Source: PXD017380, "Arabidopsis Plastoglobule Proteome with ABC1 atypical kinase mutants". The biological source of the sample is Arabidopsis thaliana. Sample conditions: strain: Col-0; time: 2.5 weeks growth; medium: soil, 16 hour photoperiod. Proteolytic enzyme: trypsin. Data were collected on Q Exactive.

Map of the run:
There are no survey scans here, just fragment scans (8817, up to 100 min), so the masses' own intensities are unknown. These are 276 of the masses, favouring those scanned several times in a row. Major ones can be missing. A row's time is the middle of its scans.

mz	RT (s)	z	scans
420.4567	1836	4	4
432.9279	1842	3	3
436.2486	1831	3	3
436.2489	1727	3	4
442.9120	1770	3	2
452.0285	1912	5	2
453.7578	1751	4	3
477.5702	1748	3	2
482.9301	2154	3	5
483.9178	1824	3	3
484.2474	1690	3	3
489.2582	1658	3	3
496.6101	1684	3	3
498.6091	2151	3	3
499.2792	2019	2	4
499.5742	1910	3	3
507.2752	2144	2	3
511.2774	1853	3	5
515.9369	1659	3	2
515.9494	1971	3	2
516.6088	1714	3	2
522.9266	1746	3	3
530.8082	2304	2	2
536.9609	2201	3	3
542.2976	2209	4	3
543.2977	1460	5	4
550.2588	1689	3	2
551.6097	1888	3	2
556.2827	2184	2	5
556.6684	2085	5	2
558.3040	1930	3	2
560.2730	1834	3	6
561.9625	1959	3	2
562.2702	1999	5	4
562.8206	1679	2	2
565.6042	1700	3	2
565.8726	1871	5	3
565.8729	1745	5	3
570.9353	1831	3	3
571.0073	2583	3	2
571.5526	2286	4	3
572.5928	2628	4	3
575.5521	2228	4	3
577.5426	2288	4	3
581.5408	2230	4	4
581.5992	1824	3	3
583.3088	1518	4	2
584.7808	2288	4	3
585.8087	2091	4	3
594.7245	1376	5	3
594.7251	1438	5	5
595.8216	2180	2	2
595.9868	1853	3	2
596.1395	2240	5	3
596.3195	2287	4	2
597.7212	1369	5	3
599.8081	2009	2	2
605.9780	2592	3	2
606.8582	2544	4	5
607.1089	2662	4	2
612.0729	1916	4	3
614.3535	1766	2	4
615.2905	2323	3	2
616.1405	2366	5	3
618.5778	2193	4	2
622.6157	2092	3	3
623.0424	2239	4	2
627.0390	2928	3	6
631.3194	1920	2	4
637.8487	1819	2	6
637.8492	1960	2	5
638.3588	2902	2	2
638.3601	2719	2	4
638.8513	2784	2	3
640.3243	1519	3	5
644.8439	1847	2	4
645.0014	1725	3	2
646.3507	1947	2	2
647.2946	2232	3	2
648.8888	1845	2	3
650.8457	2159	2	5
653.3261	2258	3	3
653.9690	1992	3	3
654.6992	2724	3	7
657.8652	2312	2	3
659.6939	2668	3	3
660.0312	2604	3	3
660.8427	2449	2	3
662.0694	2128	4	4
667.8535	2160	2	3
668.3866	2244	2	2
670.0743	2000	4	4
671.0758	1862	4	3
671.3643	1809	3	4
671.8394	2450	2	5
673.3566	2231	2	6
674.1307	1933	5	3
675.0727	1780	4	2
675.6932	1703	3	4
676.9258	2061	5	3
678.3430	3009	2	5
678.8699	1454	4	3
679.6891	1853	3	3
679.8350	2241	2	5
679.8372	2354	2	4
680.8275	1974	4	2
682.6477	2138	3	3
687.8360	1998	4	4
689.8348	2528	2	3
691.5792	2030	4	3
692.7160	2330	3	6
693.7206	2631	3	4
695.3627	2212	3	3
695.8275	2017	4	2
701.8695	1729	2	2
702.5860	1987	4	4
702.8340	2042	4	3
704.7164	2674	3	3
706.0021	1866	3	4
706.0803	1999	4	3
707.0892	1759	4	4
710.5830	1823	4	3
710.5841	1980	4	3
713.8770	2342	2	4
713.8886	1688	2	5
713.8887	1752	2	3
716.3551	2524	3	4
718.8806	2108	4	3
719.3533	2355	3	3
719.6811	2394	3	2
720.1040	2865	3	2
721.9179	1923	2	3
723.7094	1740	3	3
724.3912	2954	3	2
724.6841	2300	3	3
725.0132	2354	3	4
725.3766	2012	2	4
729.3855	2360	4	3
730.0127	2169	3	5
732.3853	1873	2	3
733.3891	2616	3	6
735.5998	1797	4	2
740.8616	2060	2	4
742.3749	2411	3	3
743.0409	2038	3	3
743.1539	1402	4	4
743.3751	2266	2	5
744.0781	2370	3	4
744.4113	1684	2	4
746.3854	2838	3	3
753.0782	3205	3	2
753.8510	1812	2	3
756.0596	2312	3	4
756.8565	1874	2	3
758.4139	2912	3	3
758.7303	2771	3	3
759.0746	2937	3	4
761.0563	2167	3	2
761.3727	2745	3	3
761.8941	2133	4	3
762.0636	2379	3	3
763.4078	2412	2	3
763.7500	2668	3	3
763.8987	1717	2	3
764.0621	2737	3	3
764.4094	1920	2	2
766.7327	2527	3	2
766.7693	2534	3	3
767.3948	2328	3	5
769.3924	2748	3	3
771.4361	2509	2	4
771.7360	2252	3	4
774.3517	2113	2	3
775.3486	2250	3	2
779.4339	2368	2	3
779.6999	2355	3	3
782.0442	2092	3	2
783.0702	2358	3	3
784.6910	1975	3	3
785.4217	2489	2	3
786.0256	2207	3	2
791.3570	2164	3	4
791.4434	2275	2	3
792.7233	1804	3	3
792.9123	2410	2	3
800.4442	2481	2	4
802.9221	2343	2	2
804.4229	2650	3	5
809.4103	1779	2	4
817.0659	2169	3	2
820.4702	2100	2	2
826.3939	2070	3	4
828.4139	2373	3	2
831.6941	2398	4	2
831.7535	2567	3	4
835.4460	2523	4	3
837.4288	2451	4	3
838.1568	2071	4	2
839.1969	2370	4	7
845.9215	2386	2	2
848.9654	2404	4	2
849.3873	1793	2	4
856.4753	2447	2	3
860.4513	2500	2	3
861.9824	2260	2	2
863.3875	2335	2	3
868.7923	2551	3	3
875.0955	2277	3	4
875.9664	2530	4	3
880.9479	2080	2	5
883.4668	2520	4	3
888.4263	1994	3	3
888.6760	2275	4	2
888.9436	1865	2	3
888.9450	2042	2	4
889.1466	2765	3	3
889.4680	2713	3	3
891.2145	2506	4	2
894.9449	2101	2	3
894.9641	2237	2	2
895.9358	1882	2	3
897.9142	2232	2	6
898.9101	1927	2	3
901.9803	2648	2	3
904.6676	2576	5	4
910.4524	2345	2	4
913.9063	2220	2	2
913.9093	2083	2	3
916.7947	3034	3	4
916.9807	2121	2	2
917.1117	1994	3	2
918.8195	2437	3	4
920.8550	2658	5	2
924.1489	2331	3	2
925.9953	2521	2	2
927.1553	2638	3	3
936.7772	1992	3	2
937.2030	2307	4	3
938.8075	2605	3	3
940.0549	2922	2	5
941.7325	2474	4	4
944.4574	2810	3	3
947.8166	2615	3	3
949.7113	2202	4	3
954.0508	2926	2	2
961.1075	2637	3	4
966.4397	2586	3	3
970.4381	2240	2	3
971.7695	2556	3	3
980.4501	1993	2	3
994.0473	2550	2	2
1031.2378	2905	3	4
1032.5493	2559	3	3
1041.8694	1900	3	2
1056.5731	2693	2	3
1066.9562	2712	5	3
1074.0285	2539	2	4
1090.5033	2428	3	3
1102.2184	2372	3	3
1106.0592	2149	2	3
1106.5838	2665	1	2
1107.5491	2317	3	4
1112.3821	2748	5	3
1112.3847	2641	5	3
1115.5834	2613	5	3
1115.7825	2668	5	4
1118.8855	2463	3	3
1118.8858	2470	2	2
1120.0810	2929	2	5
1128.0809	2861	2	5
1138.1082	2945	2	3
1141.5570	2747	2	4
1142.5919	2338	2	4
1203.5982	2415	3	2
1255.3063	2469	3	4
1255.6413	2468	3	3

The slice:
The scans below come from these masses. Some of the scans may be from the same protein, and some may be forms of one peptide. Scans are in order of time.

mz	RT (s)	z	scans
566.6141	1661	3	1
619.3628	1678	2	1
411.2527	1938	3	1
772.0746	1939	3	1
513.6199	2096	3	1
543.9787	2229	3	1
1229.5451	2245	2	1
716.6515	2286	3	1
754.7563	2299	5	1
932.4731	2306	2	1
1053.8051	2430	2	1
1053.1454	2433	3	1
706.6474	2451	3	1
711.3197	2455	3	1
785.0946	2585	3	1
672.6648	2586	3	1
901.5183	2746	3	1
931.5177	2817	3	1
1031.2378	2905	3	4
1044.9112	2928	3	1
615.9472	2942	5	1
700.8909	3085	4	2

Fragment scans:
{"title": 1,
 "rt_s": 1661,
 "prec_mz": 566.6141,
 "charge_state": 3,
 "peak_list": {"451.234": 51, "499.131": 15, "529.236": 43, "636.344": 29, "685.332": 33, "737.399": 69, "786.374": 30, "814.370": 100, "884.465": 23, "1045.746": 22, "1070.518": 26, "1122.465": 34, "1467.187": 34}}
ID: NREEVGEFTK(+57.02)FER
Estimated probability: 75%
Peak identities: 814.370: b7; 737.399: y5; 451.234: y3; 529.236: b4; 685.332: b6; 786.374: a7; 636.344: y4; 1070.518: y8; 884.465: y6

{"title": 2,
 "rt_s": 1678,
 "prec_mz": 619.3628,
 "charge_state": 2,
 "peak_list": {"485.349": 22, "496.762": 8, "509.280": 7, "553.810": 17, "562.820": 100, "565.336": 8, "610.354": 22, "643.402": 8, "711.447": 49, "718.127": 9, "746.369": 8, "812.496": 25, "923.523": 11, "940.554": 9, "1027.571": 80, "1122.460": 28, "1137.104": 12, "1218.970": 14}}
ID: LPSQTPEPLKK
Estimated probability: 99%
Peak identities: 562.820: y10++; 711.447: y6; 812.496: y7; 610.354: p-H2O++; 485.349: y4; 553.810: y10-H2O++; 923.523: y8-NH3; 940.554: y8; 565.336: int PEPLK; 509.280: b5-H2O

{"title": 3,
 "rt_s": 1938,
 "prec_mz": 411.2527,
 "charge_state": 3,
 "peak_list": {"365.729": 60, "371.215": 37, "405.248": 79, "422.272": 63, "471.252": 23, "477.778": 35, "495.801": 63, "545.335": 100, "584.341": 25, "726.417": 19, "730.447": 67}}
ID: QLFLK(+57.02)GVELK
Estimated probability: 40%
Peak identities: 545.335: y5; 405.248: p-H2O+++; 730.447: y6; 495.801: y8++; 422.272: y7++; 365.729: y6++; 371.215: b3-H2O; 477.778: b8-H2O++

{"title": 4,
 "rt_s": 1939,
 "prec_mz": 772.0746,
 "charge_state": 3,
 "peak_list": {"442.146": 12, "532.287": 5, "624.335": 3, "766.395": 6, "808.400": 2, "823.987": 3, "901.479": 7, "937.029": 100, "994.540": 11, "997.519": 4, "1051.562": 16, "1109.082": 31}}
ID: PDNDPELARPVIGGLTHPYPR
Estimated probability: 90%
Peak identities: 937.029: y17++; 1109.082: y20++; 1051.562: y19++; 994.540: y18++; 766.395: p-NH3+++; 532.287: y4; 997.519: y9; 823.987: y15++

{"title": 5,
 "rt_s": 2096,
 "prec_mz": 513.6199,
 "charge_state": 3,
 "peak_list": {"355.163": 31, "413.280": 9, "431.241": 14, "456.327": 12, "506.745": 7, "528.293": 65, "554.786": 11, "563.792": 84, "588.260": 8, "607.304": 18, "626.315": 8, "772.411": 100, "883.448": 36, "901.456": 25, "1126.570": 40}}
ID: VLLSPQEPFPHFK
Estimated probability: 99%
Peak identities: 772.411: y6; 563.792: y9++; 528.293: y4; 1126.570: y9; 883.448: y7-H2O; 355.163: int PQE; 901.456: y7; 607.304: y10++; 431.241: y3; 554.786: y9-H2O++; 413.280: b4; 506.745: y8-NH3++

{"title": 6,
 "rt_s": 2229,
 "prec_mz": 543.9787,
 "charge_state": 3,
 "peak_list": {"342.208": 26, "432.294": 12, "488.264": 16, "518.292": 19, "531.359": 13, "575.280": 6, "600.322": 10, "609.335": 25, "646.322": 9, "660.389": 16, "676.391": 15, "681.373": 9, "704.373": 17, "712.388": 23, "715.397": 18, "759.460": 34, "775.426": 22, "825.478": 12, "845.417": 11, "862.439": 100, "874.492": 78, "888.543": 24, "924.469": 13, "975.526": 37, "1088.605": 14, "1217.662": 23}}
ID: SLLVELISAK(+57.02)TDQR
Estimated probability: 35%
Peak identities: 862.439: y7; 975.526: y8; 609.335: y10++; 1217.662: y10; 715.397: y12++; 704.373: y5; 488.264: y8++; 1088.605: y9; 845.417: y7-NH3; 600.322: y10-H2O++

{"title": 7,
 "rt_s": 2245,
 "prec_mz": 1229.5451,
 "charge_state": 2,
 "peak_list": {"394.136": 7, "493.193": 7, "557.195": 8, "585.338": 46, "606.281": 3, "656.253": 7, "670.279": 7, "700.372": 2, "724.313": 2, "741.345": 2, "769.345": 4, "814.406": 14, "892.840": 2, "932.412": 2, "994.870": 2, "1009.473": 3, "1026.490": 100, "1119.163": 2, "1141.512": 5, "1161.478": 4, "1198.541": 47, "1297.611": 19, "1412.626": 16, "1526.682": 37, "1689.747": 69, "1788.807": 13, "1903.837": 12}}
ID: IYDYDVYNDVGDPDNDPELAR
Estimated probability: 99%
Peak identities: 1026.490: y9; 1689.747: y15; 1198.541: y11; 585.338: y5; 1526.682: y14; 1297.611: y12; 1412.626: y13; 814.406: y7; 1788.807: y16; 1903.837: y17; 493.193: int DYDV; 670.279: b5; 1141.512: y10; 1161.478: b9; 769.345: b6; 1009.473: y9-NH3; 700.372: y6; 932.412: b7; 741.345: a6

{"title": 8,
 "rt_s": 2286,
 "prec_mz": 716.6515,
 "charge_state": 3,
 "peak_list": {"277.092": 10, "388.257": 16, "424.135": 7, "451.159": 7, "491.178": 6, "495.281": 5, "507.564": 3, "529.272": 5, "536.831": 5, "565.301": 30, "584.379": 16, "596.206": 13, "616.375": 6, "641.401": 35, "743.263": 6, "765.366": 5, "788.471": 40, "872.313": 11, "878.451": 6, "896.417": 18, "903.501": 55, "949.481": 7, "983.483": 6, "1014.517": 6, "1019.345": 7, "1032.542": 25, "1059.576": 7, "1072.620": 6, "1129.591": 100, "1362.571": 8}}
ID: YE(+14.02)C(+57.02)EFEM(+15.99)PEDFGPVGAIK
Estimated probability: 45%
Other possibilities: YEC(+57.02)E(+14.02)FEM(+15.99)PEDFGPVGAIK - 45%
Peak identities for the first candidate: 1129.591: y11; 903.501: y9; 788.471: y8; 641.401: y7; 565.301: y11++; 1032.542: y10; 388.257: y4; 584.379: y6; 596.206: b4; 872.313: b6; 1019.345: b7

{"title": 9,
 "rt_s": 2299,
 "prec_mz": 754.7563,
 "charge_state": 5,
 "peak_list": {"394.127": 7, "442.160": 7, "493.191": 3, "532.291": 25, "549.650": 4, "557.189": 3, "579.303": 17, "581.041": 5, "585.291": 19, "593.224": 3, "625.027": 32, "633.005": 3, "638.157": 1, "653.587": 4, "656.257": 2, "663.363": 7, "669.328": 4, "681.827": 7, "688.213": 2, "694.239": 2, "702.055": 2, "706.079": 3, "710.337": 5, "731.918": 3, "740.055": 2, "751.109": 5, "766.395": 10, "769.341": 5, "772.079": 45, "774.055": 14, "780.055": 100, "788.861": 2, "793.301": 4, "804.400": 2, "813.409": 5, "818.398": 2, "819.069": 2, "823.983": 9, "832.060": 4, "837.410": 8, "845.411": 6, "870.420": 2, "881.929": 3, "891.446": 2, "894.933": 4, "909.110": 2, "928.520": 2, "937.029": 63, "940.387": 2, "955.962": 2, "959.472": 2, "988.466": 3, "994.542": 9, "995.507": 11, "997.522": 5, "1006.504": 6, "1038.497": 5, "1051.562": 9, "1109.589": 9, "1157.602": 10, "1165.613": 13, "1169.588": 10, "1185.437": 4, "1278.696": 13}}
ID: IYDYDVYNDVGDPDNDPELARPVIGGLTHPYPR plus an aluminium ion in place of three protons (+23.958 Da), site not determined
Estimated probability: 40%
Peak identities: 937.029: y17++; 772.079: y21+++; 625.027: y17+++; 532.291: y4; 1157.602: y21++; 1051.562: y19++; 994.542: y18++; 823.983: y15++; 663.363: y18+++; 442.160: int DPDN; 997.522: y9; 793.301: b6; 549.650: y15+++; 1185.437: b9; 731.918: y13++; 928.520: y17-NH3++; 694.239: b5

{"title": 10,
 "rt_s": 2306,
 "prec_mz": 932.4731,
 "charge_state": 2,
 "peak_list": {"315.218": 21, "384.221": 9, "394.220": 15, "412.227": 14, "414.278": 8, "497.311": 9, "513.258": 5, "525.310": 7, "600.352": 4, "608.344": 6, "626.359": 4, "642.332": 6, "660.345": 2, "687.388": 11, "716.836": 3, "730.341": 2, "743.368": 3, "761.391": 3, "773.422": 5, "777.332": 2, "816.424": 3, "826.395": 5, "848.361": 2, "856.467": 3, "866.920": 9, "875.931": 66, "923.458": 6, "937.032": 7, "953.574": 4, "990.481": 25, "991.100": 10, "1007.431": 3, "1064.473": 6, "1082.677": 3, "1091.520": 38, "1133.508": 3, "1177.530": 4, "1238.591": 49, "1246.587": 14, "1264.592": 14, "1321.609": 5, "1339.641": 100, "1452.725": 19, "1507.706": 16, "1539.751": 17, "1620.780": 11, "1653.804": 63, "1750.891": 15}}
ID: LPGGSITFTC(+71.04)ESWVAPK
Estimated probability: 45%
Other possibilities: LPGGSLTFTC(+71.04)ESWVAPK - 45%
Peak identities for the first candidate: 1339.641: y11; 875.931: y16++; 1653.804: y15; 1238.591: y10; 1091.520: y9; 990.481: y8; 1452.725: y12; 1539.751: y13; 412.227: b5; 1246.587: b12-H2O; 1264.592: b12; 687.388: y6; 1620.780: b15; 497.311: a6; 866.920: y16-H2O++; 414.278: y4; 525.310: b6; 923.458: p-H2O++; 608.344: b7-H2O; 1321.609: y11-H2O; 773.422: b8; 600.352: y5; 626.359: b7; 816.424: y7; 856.467: b9-H2O

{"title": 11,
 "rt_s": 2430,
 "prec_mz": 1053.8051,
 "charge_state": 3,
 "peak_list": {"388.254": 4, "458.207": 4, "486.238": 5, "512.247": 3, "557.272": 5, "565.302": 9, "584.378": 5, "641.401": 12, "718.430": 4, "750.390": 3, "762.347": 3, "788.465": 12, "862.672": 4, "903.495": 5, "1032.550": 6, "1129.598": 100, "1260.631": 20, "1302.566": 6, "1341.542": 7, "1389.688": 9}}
ID: VWAEAPDEKYEC(+57.02)EFEM(+15.99)PEDFGPVGAIK
Estimated probability: 85%
Peak identities: 1129.598: y11; 788.465: y8; 641.401: y7; 565.302: y11++; 1032.550: y10; 903.495: y9; 584.378: y6; 557.272: b5; 486.238: b4; 388.254: y4; 458.207: int WAEA

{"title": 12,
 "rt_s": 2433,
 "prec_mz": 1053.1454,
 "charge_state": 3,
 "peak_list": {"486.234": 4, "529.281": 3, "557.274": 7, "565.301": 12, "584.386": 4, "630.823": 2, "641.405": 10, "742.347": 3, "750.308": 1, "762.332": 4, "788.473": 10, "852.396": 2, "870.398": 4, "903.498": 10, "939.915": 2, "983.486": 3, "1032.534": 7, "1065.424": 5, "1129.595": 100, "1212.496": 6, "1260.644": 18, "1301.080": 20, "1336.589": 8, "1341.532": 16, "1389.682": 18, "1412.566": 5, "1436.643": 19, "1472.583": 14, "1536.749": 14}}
ID: unknown

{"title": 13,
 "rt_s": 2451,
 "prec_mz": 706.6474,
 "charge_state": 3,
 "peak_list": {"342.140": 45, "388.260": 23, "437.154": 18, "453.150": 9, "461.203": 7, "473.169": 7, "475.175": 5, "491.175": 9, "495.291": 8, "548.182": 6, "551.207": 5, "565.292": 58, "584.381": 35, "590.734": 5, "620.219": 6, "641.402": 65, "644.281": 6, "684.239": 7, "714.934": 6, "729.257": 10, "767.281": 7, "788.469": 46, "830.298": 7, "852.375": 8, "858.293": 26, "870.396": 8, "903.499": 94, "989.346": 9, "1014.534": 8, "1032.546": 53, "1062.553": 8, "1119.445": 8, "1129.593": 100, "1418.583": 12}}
Compared with scan 11, this peptide measures about 1041.47 Da lighter. Shared peaks include scan 11's y4, y6, y7, y8, y9, y10, y11 and y11++.
ID: YEC(+57.02)EFEMPEDFGPVGAIK
Estimated probability: 99%
Peak identities: 1129.593: y11; 903.499: y9; 641.402: y7; 565.292: y11++; 1032.546: y10; 788.469: y8; 584.381: y6; 858.293: b6; 388.260: y4; 437.154: int C(+57.02)EF; 729.257: b5; 453.150: b3; 989.346: b7; 1014.534: y10-H2O; 473.169: int MPED

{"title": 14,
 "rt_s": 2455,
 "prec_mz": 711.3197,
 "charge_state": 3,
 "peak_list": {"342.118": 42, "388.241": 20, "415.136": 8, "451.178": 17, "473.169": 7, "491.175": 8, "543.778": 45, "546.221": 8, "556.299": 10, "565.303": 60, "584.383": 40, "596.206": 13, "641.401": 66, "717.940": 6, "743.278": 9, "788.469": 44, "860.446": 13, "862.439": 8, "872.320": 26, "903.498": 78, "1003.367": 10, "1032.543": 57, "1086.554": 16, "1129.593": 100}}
ID: YE(+14.02)C(+57.02)EFEMPEDFGPVGAIK
Estimated probability: 45%
Other possibilities: YEC(+57.02)E(+14.02)FEMPEDFGPVGAIK - 45%
Peak identities for the first candidate: 1129.593: y11; 903.498: y9; 641.401: y7; 565.303: y11++; 1032.543: y10; 788.469: y8; 584.383: y6; 872.320: b6; 596.206: b4; 556.299: y11-H2O++; 1003.367: b7; 743.278: b5; 546.221: int PEDFG

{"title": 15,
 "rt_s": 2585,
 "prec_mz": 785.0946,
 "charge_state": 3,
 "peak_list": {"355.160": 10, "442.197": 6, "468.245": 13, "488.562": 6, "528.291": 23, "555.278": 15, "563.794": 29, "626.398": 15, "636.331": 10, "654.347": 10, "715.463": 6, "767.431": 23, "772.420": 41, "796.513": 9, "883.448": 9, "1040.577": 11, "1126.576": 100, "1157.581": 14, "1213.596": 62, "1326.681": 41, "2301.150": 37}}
Relative to scan 5, the neutral mass is about 814.42 Da heavier. Shared peaks include that scan's y4, y6, y9 and y9++.
ID: IFPQIESVLLSPQEPFPHFK
Estimated probability: 90%
Peak identities: 1126.576: y9; 1213.596: y10; 772.420: y6; 1326.681: y11; 563.794: y9++; 528.291: y4; 555.278: y9-NH3++; 468.245: int PQIE; 654.347: int PQIESV; 355.160: int PQE; 883.448: y7-H2O; 442.197: int SPQE

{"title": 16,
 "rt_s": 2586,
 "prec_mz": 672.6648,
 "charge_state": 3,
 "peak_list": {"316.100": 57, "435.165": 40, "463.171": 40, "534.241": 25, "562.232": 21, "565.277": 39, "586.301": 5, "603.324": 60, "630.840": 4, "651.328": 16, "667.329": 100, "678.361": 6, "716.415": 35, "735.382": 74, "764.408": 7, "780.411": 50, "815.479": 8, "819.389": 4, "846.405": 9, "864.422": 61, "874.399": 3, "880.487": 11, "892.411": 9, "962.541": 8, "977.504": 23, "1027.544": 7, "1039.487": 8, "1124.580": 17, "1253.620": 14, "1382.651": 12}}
ID: GYITAQEEFLEGITW(+15.99)SR
Estimated probability: 70%
Peak identities: 735.382: y6; 864.422: y7; 565.277: y4; 977.504: y8; 1124.580: y9; 1253.620: y10; 1382.651: y11; 846.405: y7-H2O; 892.411: b8; 1039.487: b9; 678.361: y5; 874.399: b8-H2O

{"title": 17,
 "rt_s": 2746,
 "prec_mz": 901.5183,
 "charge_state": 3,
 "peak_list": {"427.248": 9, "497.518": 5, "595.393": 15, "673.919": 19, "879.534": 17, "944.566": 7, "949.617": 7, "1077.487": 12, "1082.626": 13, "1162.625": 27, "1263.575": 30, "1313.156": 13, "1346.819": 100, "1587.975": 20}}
ID: AIQNLFEEGIQLPK(+57.02)DAGLLPLLPR
Estimated probability: 35%
Peak identities: 1346.819: y12; 1587.975: y14; 673.919: y12++; 879.534: y16++; 595.393: y5; 949.617: y9

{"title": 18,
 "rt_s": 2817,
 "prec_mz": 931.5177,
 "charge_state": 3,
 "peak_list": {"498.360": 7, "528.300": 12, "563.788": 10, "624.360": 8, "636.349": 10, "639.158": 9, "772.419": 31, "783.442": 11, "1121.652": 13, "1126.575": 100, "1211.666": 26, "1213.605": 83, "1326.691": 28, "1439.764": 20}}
Against scan 15, the neutral mass is about 439.27 Da heavier. Recurring here: that scan's y4, y6, y9, y9++, y10 and y11.
ID: AALPSIFPQIESVLLSPQEPFPHFK
Estimated probability: 90%
Peak identities: 1126.575: y9; 1213.605: y10; 772.419: y6; 1326.691: y11; 1439.764: y12; 528.300: y4; 563.788: y9++

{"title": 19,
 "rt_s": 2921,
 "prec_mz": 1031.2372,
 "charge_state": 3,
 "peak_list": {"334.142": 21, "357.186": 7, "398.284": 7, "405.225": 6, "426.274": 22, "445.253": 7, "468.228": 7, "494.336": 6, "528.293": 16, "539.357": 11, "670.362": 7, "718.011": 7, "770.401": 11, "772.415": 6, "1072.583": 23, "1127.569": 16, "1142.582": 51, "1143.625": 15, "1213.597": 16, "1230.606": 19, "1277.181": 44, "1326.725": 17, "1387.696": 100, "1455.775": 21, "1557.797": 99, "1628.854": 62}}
ID: AVLAALPSIFPQIESVLLSP(+15.99)QEPFPHFK
Estimated probability: 30%
Other possibilities: AVLAALPSIFPQIESVLLSPQEP(+15.99)FPHFK - 5%
Peak identities for the first candidate: 1142.582: y9; 1277.181: y22++; 426.274: b5; 1455.775: y12; 528.293: y4; 539.357: b6; 670.362: int PSIFPQ; 772.415: y6

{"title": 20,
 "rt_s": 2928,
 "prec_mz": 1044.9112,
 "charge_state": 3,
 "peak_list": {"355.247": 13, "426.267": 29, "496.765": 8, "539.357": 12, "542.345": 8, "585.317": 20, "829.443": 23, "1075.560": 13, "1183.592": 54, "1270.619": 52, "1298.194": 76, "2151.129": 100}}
ID: AVLAALPSIFPQIESVLLSPQEPFPH(+57.02)FK
Estimated probability: 35%
Other possibilities: AVLAALPSIFPQIESVLLSPQEPFPHFK(+57.02) - 5%
Peak identities for the first candidate: 1183.592: y9; 1270.619: y10; 426.267: b5; 829.443: y6; 585.317: y4; 1075.560: y18++; 539.357: b6

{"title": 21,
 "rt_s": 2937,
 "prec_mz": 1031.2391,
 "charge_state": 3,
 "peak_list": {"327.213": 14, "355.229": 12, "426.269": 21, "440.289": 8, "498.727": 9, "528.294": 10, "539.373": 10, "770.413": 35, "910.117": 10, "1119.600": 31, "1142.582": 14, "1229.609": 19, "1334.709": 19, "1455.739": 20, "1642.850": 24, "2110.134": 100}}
ID: AVLAALPSIFPQIESVLLSP(+15.99)QEPFPHFK
Estimated probability: 15%
Other possibilities: AVLAALPSIFPQIESVLLSPQEP(+15.99)FPHFK - 15%
Peak identities for the first candidate: 1119.600: y19-H2O++; 426.269: b5; 1455.739: y12; 1229.609: y10; 1142.582: y9; 355.229: b4; 528.294: y4

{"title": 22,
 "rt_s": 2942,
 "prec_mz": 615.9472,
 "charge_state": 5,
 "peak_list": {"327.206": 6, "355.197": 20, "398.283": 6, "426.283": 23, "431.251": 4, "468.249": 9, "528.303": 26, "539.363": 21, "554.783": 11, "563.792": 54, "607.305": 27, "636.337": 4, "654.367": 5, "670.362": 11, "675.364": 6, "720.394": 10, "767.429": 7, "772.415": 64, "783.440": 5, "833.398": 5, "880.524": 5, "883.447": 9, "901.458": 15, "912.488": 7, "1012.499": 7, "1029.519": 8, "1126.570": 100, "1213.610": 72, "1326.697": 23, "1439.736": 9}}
Compared with scan 18, the neutral mass is about 283.17 Da heavier. Shared peaks include that scan's y4, y6, y9, y9++, y10 and y11.
ID: AVLAALPSIFPQIESVLLSPQEPFPHFK
Estimated probability: 90%
Peak identities: 1126.570: y9; 1213.610: y10; 772.415: y6; 563.792: y9++; 607.305: y10++; 528.303: y4; 1326.697: y11; 539.363: b6; 901.458: y7; 554.783: y9-H2O++; 670.362: int PSIFPQ; 720.394: y12++; 468.249: int PQIE; 883.447: y7-H2O; 1029.519: y8; 1012.499: y8-NH3; 675.364: y5; 431.251: y3

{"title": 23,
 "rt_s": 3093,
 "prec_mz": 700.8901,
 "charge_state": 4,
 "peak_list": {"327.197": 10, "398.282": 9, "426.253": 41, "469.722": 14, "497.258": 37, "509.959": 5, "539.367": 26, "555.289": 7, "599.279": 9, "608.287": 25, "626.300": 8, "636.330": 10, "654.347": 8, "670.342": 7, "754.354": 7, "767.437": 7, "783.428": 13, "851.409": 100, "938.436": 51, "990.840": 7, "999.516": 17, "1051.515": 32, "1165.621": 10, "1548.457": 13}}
Relative to scan 22, this peptide measures about 275.17 Da lighter. Shifted by that mass: scan 22's y6 to 497.258 (y4 here), y7 to 626.300 (y5 here), y8 to 754.354 (y6 here), y9 to 851.409 (y7 here), y10 to 938.436 (y8 here).
ID: AVLAALPSIFPQIESVLLSPQEPFPH
Estimated probability: 60%
Peak identities: 851.409: y7; 938.436: y8; 497.258: y4; 1051.515: y9; 608.287: y5-H2O; 469.722: y8++; 626.300: y5; 654.347: int PQIESV; 754.354: y6

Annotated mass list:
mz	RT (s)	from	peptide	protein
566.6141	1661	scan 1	NREEVGEFTK(+57.02)FER (uncertain)	LOX2, if the peptide is right
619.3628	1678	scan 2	LPSQTPEPLKK	LOX2
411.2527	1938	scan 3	QLFLK(+57.02)GVELK (only a guess)	LOX2, if the peptide is right
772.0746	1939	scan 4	PDNDPELARPVIGGLTHPYPR	LOX2
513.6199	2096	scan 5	VLLSPQEPFPHFK	LOX2
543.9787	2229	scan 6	SLLVELISAK(+57.02)TDQR (only a guess)	LOX2, if the peptide is right
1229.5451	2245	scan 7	IYDYDVYNDVGDPDNDPELAR	LOX2
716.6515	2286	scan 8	YE(+14.02)C(+57.02)EFEM(+15.99)PEDFGPVGAIK (site uncertain)	LOX2
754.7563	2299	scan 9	IYDYDVYNDVGDPDNDPELARPVIGGLTHPYPR with an aluminium ion in place of three protons (+23.958 Da); the site is not settled (only a guess)	LOX2, if the peptide is right
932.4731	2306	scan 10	LPGGSITFTC(+71.04)ESWVAPK (I or L uncertain)	LOX2
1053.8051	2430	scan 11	VWAEAPDEKYEC(+57.02)EFEM(+15.99)PEDFGPVGAIK	LOX2
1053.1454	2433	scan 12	unassigned	-
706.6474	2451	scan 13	YEC(+57.02)EFEMPEDFGPVGAIK	LOX2
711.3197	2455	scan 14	YE(+14.02)C(+57.02)EFEMPEDFGPVGAIK (site uncertain)	LOX2
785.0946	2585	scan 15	IFPQIESVLLSPQEPFPHFK	LOX2
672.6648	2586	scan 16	GYITAQEEFLEGITW(+15.99)SR (uncertain)	LOX2, if the peptide is right
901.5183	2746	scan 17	AIQNLFEEGIQLPK(+57.02)DAGLLPLLPR (only a guess)	LOX2, if the peptide is right
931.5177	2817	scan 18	AALPSIFPQIESVLLSPQEPFPHFK	LOX2
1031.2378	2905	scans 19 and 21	AVLAALPSIFPQIESVLLSP(+15.99)QEPFPHFK (only a guess)	LOX2, if the peptide is right
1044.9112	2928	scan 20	AVLAALPSIFPQIESVLLSPQEPFPH(+57.02)FK (only a guess)	LOX2, if the peptide is right
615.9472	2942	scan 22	AVLAALPSIFPQIESVLLSPQEPFPHFK	LOX2
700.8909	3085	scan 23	AVLAALPSIFPQIESVLLSPQEPFPH (uncertain)	LOX2, if the peptide is right

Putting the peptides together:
- Scans 2, 4, 5, 7, 8, 10, 11, 13, 14, 15, 18 and 22: 10 peptides of Lipoxygenase 2, chloroplastic (LOX2, P38418). These scans cover residues 128-154, 172-188, 204-214, 240-272 and 315-342 of its 896 residues. Scans 1, 3, 6, 9, 16, 17, 19, 20, 21 and 23 may belong here too.